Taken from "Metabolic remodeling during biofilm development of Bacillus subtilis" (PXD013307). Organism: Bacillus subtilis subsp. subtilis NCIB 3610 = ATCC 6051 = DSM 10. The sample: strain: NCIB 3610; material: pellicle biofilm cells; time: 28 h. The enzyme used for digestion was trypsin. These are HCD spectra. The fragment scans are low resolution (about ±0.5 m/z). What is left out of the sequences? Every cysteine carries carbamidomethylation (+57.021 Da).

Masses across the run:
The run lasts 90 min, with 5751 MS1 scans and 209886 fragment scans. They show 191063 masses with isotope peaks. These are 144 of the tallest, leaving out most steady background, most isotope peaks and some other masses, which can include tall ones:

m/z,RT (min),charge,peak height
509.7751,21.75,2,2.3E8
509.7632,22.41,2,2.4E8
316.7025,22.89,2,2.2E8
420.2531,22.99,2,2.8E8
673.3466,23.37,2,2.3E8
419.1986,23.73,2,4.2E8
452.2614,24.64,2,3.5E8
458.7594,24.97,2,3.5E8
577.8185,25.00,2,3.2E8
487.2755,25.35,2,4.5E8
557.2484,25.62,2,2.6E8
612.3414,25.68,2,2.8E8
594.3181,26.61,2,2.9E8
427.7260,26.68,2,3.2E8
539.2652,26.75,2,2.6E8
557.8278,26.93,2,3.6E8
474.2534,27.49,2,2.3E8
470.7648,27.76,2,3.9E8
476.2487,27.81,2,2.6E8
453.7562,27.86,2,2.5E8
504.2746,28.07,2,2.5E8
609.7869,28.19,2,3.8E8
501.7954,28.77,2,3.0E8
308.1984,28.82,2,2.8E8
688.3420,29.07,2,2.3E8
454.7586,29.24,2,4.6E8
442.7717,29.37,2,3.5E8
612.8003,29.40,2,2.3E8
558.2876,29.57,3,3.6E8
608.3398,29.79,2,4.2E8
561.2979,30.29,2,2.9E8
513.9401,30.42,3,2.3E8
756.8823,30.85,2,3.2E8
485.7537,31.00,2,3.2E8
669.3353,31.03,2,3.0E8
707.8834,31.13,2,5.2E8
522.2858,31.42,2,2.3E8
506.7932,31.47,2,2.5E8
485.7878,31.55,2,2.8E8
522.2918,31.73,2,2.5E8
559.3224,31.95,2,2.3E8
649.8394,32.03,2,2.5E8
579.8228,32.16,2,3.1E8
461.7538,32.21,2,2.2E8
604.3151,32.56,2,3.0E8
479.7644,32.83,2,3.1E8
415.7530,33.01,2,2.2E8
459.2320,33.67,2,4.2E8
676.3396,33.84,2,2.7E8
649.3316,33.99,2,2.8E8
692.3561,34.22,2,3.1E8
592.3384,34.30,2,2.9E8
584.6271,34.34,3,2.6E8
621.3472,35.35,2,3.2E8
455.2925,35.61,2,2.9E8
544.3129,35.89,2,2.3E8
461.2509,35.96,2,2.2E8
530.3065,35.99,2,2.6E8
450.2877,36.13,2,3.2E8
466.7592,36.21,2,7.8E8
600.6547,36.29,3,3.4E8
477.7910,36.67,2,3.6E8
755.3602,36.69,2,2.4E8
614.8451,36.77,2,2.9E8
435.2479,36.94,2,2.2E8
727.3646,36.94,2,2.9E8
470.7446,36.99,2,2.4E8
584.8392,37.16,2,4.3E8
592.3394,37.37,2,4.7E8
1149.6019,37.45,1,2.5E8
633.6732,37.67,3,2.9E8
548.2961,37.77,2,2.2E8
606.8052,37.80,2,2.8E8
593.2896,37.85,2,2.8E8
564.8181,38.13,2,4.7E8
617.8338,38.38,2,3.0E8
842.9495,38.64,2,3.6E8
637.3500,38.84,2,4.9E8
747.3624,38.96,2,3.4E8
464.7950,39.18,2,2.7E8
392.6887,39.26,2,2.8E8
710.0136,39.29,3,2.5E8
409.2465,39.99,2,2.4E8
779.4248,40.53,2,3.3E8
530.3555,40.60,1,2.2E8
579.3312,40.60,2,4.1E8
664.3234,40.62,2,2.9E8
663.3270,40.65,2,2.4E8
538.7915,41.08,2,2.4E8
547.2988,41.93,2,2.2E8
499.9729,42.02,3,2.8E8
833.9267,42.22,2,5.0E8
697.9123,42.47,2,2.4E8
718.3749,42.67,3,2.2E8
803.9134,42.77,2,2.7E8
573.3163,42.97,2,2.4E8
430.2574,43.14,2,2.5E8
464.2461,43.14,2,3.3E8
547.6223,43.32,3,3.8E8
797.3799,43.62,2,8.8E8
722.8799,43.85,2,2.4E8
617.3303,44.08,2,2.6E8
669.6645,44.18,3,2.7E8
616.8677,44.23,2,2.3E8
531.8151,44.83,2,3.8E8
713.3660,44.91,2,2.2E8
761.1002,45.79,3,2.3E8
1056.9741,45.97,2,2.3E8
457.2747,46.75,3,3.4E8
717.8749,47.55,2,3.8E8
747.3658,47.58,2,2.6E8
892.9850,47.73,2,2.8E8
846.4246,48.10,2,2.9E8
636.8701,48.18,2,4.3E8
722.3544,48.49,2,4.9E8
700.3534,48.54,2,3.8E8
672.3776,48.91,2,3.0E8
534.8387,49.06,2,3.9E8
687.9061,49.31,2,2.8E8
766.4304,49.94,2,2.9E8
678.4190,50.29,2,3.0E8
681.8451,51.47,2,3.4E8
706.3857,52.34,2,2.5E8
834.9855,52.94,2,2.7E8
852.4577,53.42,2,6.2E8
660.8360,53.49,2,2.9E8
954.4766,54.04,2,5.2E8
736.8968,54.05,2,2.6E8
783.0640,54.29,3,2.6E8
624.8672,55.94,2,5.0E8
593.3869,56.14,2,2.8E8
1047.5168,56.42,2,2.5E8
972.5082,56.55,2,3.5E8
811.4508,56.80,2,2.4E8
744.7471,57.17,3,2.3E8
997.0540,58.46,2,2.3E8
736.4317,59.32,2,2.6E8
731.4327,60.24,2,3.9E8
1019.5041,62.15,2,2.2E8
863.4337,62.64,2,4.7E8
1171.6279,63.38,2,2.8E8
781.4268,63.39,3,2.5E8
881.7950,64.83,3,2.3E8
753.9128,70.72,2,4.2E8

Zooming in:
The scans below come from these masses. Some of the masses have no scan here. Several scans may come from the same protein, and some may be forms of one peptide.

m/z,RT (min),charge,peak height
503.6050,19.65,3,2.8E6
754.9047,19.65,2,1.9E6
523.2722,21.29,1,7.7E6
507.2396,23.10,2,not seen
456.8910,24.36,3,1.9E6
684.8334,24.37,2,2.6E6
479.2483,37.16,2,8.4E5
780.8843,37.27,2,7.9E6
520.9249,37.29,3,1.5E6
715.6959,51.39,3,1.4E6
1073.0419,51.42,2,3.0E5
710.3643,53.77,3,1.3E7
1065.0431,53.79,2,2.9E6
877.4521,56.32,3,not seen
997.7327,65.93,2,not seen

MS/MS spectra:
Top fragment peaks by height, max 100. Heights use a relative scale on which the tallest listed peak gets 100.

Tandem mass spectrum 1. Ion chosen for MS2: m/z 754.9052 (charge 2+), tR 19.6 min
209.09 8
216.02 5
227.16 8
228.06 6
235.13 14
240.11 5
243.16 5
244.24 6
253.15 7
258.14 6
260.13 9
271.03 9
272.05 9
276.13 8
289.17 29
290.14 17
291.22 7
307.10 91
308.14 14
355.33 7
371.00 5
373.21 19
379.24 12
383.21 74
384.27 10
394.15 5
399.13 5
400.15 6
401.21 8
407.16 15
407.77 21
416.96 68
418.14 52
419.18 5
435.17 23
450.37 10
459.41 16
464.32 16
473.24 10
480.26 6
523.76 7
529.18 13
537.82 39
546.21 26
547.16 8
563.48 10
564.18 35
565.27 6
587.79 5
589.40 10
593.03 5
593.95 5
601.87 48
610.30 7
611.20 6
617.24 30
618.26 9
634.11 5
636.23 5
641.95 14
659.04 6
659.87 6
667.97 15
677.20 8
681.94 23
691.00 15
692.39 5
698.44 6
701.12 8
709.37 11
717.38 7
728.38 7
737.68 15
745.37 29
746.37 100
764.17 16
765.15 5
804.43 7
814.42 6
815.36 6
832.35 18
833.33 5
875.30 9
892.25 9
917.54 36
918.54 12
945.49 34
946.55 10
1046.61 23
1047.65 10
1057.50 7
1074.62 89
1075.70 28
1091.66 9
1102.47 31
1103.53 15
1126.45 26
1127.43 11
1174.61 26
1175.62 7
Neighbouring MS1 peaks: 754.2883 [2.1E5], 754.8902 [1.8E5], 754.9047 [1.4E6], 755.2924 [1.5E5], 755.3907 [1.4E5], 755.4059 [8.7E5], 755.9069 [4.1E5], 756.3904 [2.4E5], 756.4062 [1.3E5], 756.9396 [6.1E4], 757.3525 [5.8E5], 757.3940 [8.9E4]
Suggested sequence: ILRPHQSIEQCK
Reliability: near certain, 99%
Peak identities:
307.10: y2
435.17: y3
564.18: y4
677.20: y5
764.17: y6
892.25: y7
1126.45: y9
641.95: y10^2+
698.44: y11^2+
227.16: b2
383.21: b3
480.26: b4
617.24: b5
745.37: b6
832.35: b7
945.49: b8
473.24: b8^2+
1074.62: b9
537.82: b9^2+
601.87: b10^2+
681.94: b11^2+
289.17: y2-H2O
546.21: y4-H2O
875.30: y7-NH3
209.09: b2-H2O
728.38: b6-NH3
814.42: b7-H2O
1057.50: b9-NH3
355.33: a3
589.40: a5
717.38: a6
804.43: a7
1174.61: a10
384.27: b3 iso1
565.27: y4 iso1
618.26: b5 iso1
765.15: y6 iso1
833.33: b7 iso1
946.55: b8 iso1
1075.70: b9 iso1
1127.43: y9 iso1

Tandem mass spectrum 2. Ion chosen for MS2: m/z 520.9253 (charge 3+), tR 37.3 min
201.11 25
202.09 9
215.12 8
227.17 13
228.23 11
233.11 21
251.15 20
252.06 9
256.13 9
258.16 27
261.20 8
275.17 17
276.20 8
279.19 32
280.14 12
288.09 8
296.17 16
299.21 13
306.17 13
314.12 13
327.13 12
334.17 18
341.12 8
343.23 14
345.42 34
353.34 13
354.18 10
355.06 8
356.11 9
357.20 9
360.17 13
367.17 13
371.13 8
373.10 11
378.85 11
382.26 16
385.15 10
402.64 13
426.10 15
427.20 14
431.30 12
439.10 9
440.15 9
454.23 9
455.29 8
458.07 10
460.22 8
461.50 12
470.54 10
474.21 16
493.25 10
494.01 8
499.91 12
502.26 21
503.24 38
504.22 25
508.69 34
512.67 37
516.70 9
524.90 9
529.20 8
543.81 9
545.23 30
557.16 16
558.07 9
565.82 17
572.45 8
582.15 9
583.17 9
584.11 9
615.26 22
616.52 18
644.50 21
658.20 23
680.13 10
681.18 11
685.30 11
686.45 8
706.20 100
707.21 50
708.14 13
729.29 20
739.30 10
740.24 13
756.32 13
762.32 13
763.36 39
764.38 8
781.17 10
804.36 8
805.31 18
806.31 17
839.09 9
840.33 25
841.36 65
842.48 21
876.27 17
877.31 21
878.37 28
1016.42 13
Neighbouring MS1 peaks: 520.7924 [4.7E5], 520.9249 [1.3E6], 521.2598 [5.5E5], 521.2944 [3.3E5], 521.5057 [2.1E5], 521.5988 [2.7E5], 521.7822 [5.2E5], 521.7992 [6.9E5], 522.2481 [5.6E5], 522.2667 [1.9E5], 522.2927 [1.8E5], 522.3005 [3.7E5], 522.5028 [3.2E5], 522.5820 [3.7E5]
Suggested sequence: LAESGVQAVWCNAR
Reliability: near certain, 99%
Peak identities:
360.17: y3
706.20: y5
805.31: y6
876.27: y7
314.12: b3
557.16: b6
279.19: b6^2+
685.30: b7
756.32: b8
378.85: b8^2+
296.17: b3-H2O
343.23: b7^2+ or y3-NH3
707.21: y5 iso1

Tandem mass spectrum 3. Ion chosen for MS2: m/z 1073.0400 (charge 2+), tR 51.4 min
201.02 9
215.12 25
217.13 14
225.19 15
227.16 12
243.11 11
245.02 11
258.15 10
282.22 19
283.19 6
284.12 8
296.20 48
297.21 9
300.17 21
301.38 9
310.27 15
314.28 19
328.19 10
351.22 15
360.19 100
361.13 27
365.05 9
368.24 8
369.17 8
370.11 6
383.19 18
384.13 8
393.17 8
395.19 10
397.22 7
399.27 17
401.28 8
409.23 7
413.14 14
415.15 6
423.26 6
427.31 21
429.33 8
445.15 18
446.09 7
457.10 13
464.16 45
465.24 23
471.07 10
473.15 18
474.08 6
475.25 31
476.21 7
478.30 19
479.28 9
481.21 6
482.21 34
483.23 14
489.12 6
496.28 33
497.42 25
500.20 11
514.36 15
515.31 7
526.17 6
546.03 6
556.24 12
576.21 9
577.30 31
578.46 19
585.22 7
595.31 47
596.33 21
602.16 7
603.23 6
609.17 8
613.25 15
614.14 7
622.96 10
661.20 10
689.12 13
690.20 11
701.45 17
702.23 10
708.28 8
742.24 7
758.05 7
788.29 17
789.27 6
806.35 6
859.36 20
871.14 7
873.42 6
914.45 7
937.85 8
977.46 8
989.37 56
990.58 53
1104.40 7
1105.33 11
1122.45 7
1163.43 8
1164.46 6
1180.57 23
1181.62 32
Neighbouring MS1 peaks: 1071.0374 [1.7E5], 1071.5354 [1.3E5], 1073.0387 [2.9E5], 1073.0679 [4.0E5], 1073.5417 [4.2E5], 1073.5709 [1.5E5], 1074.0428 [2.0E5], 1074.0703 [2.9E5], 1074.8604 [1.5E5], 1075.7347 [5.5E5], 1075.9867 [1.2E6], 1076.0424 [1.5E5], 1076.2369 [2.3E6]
Suggested sequence: ELGEPFDIPGIGNHIVM[+15.9949]YK
Reliability: very likely, 90%
Peak identities:
310.27: y2
457.10: y3
556.24: y4
806.35: y6
977.46: y8
546.03: y9^2+
622.96: y11^2+
243.11: b2
300.17: b3
429.33: b4
526.17: b5
788.29: b7
225.19: b2-H2O
282.22: b3-H2O
215.12: a2
401.28: a4
873.42: a8
789.27: b7 iso1

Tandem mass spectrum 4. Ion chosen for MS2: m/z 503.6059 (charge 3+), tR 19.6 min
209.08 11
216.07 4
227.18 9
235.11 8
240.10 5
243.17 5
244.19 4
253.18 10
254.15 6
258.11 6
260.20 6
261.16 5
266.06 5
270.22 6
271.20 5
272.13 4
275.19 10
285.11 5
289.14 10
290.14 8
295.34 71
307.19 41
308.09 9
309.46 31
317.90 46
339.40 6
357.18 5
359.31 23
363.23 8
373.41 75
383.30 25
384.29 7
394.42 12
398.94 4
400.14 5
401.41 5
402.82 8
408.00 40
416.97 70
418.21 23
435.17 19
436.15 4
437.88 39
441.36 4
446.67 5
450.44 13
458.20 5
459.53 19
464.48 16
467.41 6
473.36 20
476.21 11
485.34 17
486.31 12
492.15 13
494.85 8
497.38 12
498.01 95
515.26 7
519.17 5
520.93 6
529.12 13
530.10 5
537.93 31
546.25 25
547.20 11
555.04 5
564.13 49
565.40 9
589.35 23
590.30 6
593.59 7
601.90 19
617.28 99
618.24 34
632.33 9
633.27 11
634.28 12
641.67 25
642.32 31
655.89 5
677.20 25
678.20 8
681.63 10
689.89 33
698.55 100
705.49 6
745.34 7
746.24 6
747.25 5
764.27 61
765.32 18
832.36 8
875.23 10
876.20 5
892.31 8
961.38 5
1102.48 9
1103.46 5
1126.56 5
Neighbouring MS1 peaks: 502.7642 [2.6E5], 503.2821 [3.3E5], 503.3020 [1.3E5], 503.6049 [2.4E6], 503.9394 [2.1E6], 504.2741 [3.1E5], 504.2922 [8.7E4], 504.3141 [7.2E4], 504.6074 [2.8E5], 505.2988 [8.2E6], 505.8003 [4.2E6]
Same neutral mass as scan 1, in a different charge state and at about the same time. The peaks in common include scan 1's y3, y4, y5, y6, y7, y9, y10^2+ and y11^2+.
Suggested sequence: ILRPHQSIEQCK
Reliability: near certain, 99%
Peak identities:
307.19: y2
435.17: y3
564.13: y4
677.20: y5
764.27: y6
892.31: y7
446.67: y7^2+
515.26: y8^2+
1126.56: y9
641.67: y10^2+
698.55: y11^2+
227.18: b2
617.28: b5
309.46: b5^2+
745.34: b6
373.41: b6^2+
832.36: b7
416.97: b7^2+
473.36: b8^2+
537.93: b9^2+
601.90: b10^2+
681.63: b11^2+
289.14: y2-H2O
209.08: b2-H2O
589.35: a5
436.15: y3 iso1
618.24: b5 iso1
678.20: y5 iso1
765.32: y6 iso1

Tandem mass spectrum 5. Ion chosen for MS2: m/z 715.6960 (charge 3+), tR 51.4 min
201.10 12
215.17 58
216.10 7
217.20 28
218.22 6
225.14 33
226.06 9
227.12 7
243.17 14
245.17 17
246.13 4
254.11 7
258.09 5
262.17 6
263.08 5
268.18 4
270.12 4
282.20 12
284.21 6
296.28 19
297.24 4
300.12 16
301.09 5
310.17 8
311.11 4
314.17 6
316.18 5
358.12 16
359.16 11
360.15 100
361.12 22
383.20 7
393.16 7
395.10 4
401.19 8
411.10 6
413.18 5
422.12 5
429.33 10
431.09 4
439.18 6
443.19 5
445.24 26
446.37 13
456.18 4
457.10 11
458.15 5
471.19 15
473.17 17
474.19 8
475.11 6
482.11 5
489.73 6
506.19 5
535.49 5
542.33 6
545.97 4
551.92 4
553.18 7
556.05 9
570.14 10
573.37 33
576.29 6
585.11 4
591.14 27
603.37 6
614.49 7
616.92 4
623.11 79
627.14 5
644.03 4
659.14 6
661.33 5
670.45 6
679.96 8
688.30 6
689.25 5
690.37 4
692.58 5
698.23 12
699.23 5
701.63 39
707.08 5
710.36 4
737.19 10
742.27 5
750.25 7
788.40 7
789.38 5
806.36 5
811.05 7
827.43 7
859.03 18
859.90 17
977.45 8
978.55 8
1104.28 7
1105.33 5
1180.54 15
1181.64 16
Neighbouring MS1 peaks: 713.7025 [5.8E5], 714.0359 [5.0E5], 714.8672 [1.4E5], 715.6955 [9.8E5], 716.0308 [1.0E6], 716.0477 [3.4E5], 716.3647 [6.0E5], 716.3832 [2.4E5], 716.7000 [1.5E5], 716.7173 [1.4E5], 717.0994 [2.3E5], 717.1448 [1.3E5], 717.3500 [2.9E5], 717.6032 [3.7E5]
The same neutral mass as scan 3, at another charge and at about the same time. The peaks in common include that scan's b4, y2, y3, y4, y6, y8, y9^2+ and y11^2+.
Suggested sequence: ELGEPFDIPGIGNHIVM[+15.9949]YK
Reliability: near certain, 99%
Peak identities:
310.17: y2
457.10: y3
556.05: y4
806.36: y6
977.45: y8
545.97: y9^2+
623.11: y11^2+
737.19: y13^2+
859.03: y15^2+
573.37: y15^3+
243.17: b2
300.12: b3
429.33: b4
225.14: b2-H2O
282.20: b3-H2O
215.17: a2

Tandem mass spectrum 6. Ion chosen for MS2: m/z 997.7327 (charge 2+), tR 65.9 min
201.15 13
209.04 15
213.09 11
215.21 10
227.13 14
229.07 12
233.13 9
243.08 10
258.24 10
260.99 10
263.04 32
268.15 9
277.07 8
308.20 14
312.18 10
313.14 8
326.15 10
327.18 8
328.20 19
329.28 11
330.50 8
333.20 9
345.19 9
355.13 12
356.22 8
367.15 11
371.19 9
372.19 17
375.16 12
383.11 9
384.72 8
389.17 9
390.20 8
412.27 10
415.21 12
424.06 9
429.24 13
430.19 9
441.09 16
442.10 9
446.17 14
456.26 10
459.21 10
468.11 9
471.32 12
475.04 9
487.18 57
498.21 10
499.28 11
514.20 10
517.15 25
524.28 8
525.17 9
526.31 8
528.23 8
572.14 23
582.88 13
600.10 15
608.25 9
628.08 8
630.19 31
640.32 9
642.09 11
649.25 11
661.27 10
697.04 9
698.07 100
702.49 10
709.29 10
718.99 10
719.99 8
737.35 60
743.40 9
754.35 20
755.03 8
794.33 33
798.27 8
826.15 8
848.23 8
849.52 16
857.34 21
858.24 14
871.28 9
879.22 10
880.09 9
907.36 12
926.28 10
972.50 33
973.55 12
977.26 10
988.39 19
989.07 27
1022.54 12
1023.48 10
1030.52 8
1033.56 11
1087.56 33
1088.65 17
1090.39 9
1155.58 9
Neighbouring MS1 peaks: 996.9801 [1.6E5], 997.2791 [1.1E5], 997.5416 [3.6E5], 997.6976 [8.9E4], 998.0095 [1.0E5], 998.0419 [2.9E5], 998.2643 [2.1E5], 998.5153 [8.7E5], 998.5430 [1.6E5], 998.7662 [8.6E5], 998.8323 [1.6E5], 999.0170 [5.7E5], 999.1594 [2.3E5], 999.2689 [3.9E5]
Suggested sequence: unassigned

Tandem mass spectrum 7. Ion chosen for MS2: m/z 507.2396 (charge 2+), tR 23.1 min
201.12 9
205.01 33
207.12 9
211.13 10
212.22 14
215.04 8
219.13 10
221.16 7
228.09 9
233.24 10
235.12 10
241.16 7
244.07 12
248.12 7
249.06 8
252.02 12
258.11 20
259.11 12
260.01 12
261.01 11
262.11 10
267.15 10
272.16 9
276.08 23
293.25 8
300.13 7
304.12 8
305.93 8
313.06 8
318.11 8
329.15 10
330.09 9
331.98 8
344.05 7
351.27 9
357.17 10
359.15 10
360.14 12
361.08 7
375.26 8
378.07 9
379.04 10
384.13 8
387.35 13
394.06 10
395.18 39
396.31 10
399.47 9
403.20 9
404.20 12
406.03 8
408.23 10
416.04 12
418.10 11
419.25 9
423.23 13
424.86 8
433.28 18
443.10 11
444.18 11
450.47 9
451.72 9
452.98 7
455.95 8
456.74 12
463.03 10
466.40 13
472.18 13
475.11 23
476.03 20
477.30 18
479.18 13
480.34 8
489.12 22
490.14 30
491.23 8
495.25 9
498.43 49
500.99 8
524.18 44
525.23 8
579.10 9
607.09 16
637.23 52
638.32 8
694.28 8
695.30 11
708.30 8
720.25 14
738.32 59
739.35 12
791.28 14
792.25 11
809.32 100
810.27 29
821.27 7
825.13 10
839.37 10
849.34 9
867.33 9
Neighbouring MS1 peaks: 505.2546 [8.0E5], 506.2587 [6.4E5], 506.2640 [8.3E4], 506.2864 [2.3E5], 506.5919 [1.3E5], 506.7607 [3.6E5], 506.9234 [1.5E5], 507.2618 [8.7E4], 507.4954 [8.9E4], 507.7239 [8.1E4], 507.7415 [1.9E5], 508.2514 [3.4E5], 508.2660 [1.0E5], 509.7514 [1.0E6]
Suggested sequence: GM[+15.9949]ATLEGYR
Reliability: near certain, 99%
Peak identities:
395.18: y3
524.18: y4
637.23: y5
738.32: y6
809.32: y7
205.01: b2
276.08: b3
490.14: b5
839.37: b8
258.11: b3-H2O
472.18: b5-H2O
821.27: b8-H2O
248.12: a3
498.43: precursor-H2O^2+
396.31: y3 iso1
491.23: b5 iso1
525.23: y4 iso1
638.32: y5 iso1
739.35: y6 iso1
810.27: y7 iso1

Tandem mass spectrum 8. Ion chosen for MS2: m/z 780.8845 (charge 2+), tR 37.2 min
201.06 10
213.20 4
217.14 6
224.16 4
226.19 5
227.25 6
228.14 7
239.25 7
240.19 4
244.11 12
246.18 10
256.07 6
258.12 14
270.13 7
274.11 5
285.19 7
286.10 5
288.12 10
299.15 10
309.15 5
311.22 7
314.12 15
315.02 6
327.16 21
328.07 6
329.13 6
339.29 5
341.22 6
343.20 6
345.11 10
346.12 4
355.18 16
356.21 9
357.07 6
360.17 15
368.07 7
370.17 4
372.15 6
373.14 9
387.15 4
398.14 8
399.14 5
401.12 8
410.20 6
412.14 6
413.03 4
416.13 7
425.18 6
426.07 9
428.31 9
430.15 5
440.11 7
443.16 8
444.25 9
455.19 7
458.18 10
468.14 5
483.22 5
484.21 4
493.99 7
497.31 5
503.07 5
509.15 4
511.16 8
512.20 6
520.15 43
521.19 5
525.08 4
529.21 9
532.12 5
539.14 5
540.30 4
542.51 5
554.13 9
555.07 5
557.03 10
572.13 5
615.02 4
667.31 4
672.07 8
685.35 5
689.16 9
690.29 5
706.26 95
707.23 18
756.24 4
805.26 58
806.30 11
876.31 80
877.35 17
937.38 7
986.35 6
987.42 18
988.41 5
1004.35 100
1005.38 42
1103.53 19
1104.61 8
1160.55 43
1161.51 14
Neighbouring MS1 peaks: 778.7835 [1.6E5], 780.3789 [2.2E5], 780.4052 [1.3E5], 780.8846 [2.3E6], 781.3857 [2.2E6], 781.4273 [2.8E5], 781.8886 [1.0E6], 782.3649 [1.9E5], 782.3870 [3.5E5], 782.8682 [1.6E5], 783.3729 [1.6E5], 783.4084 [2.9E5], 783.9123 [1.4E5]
Same neutral mass as scan 2, at another charge and at about the same time. Recurring here: scan 2's b3, b7, b8, y3, y5, y6 and y7.
Suggested sequence: LAESGVQAVWCNAR
Reliability: near certain, 99%
Peak identities:
246.18: y2
360.17: y3
520.15: y4
706.26: y5
805.26: y6
876.31: y7
1004.35: y8
1103.53: y9
1160.55: y10
314.12: b3
401.12: b4
458.18: b5
685.35: b7
756.24: b8
228.14: y2-H2O
987.42: y8-NH3
440.11: b5-H2O
539.14: b6-H2O
667.31: b7-H2O
373.14: a4
430.15: a5
529.21: a6
689.16: y5-NH3 or y12^2+
521.19: y4 iso1
707.23: y5 iso1
806.30: y6 iso1
877.35: y7 iso1
988.41: y8-NH3 iso1
1005.38: y8 iso1
1104.61: y9 iso1
1161.51: y10 iso1

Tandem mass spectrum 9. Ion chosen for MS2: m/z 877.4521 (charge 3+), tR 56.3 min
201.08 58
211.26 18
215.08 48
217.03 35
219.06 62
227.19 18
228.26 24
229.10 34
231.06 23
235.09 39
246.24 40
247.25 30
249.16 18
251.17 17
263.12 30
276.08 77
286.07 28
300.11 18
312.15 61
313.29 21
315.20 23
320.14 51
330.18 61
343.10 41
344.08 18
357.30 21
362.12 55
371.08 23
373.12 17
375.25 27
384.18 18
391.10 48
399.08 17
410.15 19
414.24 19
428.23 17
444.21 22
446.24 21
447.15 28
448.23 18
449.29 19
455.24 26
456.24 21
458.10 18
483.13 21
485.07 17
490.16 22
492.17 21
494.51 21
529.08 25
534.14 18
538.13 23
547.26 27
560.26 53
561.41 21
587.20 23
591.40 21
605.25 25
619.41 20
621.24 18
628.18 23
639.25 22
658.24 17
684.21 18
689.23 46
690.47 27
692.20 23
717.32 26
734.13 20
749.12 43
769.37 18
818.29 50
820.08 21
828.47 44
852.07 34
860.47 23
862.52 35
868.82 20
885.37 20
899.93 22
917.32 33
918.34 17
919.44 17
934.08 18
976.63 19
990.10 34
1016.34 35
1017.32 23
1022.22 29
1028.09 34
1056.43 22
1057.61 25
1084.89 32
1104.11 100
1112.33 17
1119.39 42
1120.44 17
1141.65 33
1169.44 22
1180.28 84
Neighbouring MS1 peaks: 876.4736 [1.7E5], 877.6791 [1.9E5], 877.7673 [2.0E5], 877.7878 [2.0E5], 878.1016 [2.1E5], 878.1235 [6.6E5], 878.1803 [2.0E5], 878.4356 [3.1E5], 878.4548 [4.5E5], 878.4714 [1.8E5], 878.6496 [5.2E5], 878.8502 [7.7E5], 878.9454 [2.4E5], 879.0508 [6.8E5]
Suggested sequence: unknown

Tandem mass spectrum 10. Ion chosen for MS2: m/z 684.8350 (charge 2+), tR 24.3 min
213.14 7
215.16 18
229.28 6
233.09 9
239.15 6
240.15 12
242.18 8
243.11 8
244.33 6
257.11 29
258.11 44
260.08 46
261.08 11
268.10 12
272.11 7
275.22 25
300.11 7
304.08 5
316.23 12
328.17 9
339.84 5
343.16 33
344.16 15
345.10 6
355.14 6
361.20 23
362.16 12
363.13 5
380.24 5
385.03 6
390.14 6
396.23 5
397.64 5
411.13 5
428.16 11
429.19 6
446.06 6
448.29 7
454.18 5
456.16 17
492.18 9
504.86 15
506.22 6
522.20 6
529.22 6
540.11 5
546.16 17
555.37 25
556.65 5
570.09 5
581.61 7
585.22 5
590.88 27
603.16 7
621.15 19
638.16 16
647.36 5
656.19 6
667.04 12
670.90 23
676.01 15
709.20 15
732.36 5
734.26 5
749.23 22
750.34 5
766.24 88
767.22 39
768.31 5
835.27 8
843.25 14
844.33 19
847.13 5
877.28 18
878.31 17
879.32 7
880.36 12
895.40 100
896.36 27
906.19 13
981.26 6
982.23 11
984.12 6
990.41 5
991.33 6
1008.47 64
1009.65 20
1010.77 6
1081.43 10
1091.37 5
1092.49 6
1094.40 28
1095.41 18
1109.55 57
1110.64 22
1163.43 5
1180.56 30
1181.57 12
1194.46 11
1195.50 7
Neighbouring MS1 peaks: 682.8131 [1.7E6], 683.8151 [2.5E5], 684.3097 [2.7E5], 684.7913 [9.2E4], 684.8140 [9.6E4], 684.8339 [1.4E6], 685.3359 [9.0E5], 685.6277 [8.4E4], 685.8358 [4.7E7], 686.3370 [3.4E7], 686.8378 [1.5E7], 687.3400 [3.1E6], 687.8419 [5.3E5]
Suggested sequence: GMATLEGYRDQK
Reliability: near certain, 99%
Peak identities:
275.22: y2
390.14: y3
709.20: y5
766.24: y6
895.40: y7
448.29: y7^2+
1008.47: y8
504.86: y8^2+
1109.55: y9
555.37: y9^2+
1180.56: y10
590.88: y10^2+
260.08: b3
361.20: b4
603.16: b6
1094.40: b10
257.11: y2-H2O
258.11: y2-NH3
529.22: y4-NH3
990.41: y8-H2O
1092.49: y9-NH3
343.16: b4-H2O
456.16: b5-H2O
585.22: b6-H2O
676.01: precursor-H2O^2+
767.22: y6 iso1
896.36: y7 iso1
1009.65: y8 iso1
1095.41: b10 iso1
1110.64: y9 iso1
1181.57: y10 iso1

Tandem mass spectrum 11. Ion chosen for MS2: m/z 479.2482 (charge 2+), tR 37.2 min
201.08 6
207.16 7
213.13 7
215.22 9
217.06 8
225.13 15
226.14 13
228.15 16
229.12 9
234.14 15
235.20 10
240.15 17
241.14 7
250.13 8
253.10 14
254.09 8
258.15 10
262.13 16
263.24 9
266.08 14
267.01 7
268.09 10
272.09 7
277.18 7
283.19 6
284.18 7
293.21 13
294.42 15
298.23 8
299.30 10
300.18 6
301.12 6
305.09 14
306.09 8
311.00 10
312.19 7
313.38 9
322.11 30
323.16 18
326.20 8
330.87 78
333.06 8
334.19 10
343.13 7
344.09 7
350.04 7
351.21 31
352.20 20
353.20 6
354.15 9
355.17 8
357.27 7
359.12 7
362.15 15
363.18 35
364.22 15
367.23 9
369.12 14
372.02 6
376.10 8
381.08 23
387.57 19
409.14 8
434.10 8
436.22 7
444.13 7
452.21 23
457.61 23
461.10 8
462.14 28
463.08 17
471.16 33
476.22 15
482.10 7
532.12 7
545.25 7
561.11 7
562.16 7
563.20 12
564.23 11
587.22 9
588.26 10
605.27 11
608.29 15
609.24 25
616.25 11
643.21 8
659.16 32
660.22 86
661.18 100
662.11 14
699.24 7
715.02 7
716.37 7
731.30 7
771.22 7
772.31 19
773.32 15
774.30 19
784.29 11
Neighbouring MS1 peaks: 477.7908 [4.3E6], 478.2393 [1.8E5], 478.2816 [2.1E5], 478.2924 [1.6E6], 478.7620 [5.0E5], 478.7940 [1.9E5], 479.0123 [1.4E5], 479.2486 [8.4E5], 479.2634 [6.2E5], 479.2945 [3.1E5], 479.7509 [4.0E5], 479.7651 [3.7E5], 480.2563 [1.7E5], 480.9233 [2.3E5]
Suggested sequence: unassigned

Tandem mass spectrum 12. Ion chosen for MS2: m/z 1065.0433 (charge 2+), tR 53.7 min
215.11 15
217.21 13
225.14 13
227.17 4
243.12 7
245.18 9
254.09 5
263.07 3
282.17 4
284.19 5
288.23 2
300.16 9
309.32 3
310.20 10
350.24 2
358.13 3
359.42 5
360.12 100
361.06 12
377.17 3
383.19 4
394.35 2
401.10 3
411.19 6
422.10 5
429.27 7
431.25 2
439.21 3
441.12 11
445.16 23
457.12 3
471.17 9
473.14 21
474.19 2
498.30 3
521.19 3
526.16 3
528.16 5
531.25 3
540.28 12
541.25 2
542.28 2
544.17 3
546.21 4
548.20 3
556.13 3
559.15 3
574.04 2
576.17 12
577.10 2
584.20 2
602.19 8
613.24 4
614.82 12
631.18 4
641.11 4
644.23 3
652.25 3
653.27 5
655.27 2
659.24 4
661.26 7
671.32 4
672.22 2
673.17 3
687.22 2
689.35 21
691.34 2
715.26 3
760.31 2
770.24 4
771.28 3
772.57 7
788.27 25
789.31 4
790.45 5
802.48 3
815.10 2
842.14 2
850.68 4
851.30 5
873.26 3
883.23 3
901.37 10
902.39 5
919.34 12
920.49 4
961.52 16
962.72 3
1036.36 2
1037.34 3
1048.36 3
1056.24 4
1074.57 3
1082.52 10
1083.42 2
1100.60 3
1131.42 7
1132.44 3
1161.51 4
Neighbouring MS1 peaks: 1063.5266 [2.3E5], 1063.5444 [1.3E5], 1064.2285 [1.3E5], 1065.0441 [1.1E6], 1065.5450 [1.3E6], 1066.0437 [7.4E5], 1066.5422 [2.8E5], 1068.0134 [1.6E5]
Compared with scan 3, the neutral mass is about 15.99 Da lighter. The peaks in common include scan 3's b2, b3, b4, b5, b7 and y2. Moved by the same mass, divided by the ion's charge: that scan's y3 to 441.12, y4 to 540.28, y6 to 790.45, y8 to 961.52, y11^2+ to 614.82.
Suggested sequence: ELGEPFDIPGIGNHIVMYK
Reliability: near certain, 99%
Peak identities:
310.20: y2
441.12: y3
540.28: y4
653.27: y5
790.45: y6
961.52: y8
1074.57: y9
614.82: y11^2+
243.12: b2
300.16: b3
429.27: b4
526.16: b5
788.27: b7
901.37: b8
225.14: b2-H2O
282.17: b3-H2O
411.19: b4-H2O
655.27: b6-H2O
770.24: b7-H2O
215.11: a2
498.30: a5
760.31: a7
541.25: y4 iso1
789.31: b7 iso1
902.39: b8 iso1
962.72: y8 iso1

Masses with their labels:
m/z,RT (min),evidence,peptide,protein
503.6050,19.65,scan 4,ILRPHQSIEQCK,yitI
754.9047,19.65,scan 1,ILRPHQSIEQCK,yitI
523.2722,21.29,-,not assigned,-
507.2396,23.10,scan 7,GM[+15.9949]ATLEGYR,yitI
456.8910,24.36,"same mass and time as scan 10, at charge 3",GMATLEGYRDQK,yitI
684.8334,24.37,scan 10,GMATLEGYRDQK,yitI
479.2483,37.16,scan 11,not assigned,-
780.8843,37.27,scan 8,LAESGVQAVWCNAR,yitI
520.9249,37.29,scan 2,LAESGVQAVWCNAR,yitI
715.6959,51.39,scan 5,ELGEPFDIPGIGNHIVM[+15.9949]YK,yitI
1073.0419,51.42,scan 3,ELGEPFDIPGIGNHIVM[+15.9949]YK,yitI
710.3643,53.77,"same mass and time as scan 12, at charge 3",ELGEPFDIPGIGNHIVMYK,yitI
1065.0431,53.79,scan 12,ELGEPFDIPGIGNHIVMYK,yitI
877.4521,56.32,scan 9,not assigned,-
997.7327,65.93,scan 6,not assigned,-

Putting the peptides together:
- Scans 1, 2, 3, 4, 5, 7, 8, 10 and 12: 5 peptides of Uncharacterized N-acetyltransferase YitI (yitI, O06744). These scans cover residues 19-30, 74-85, 98-111 and 125-143 of its 149 residues.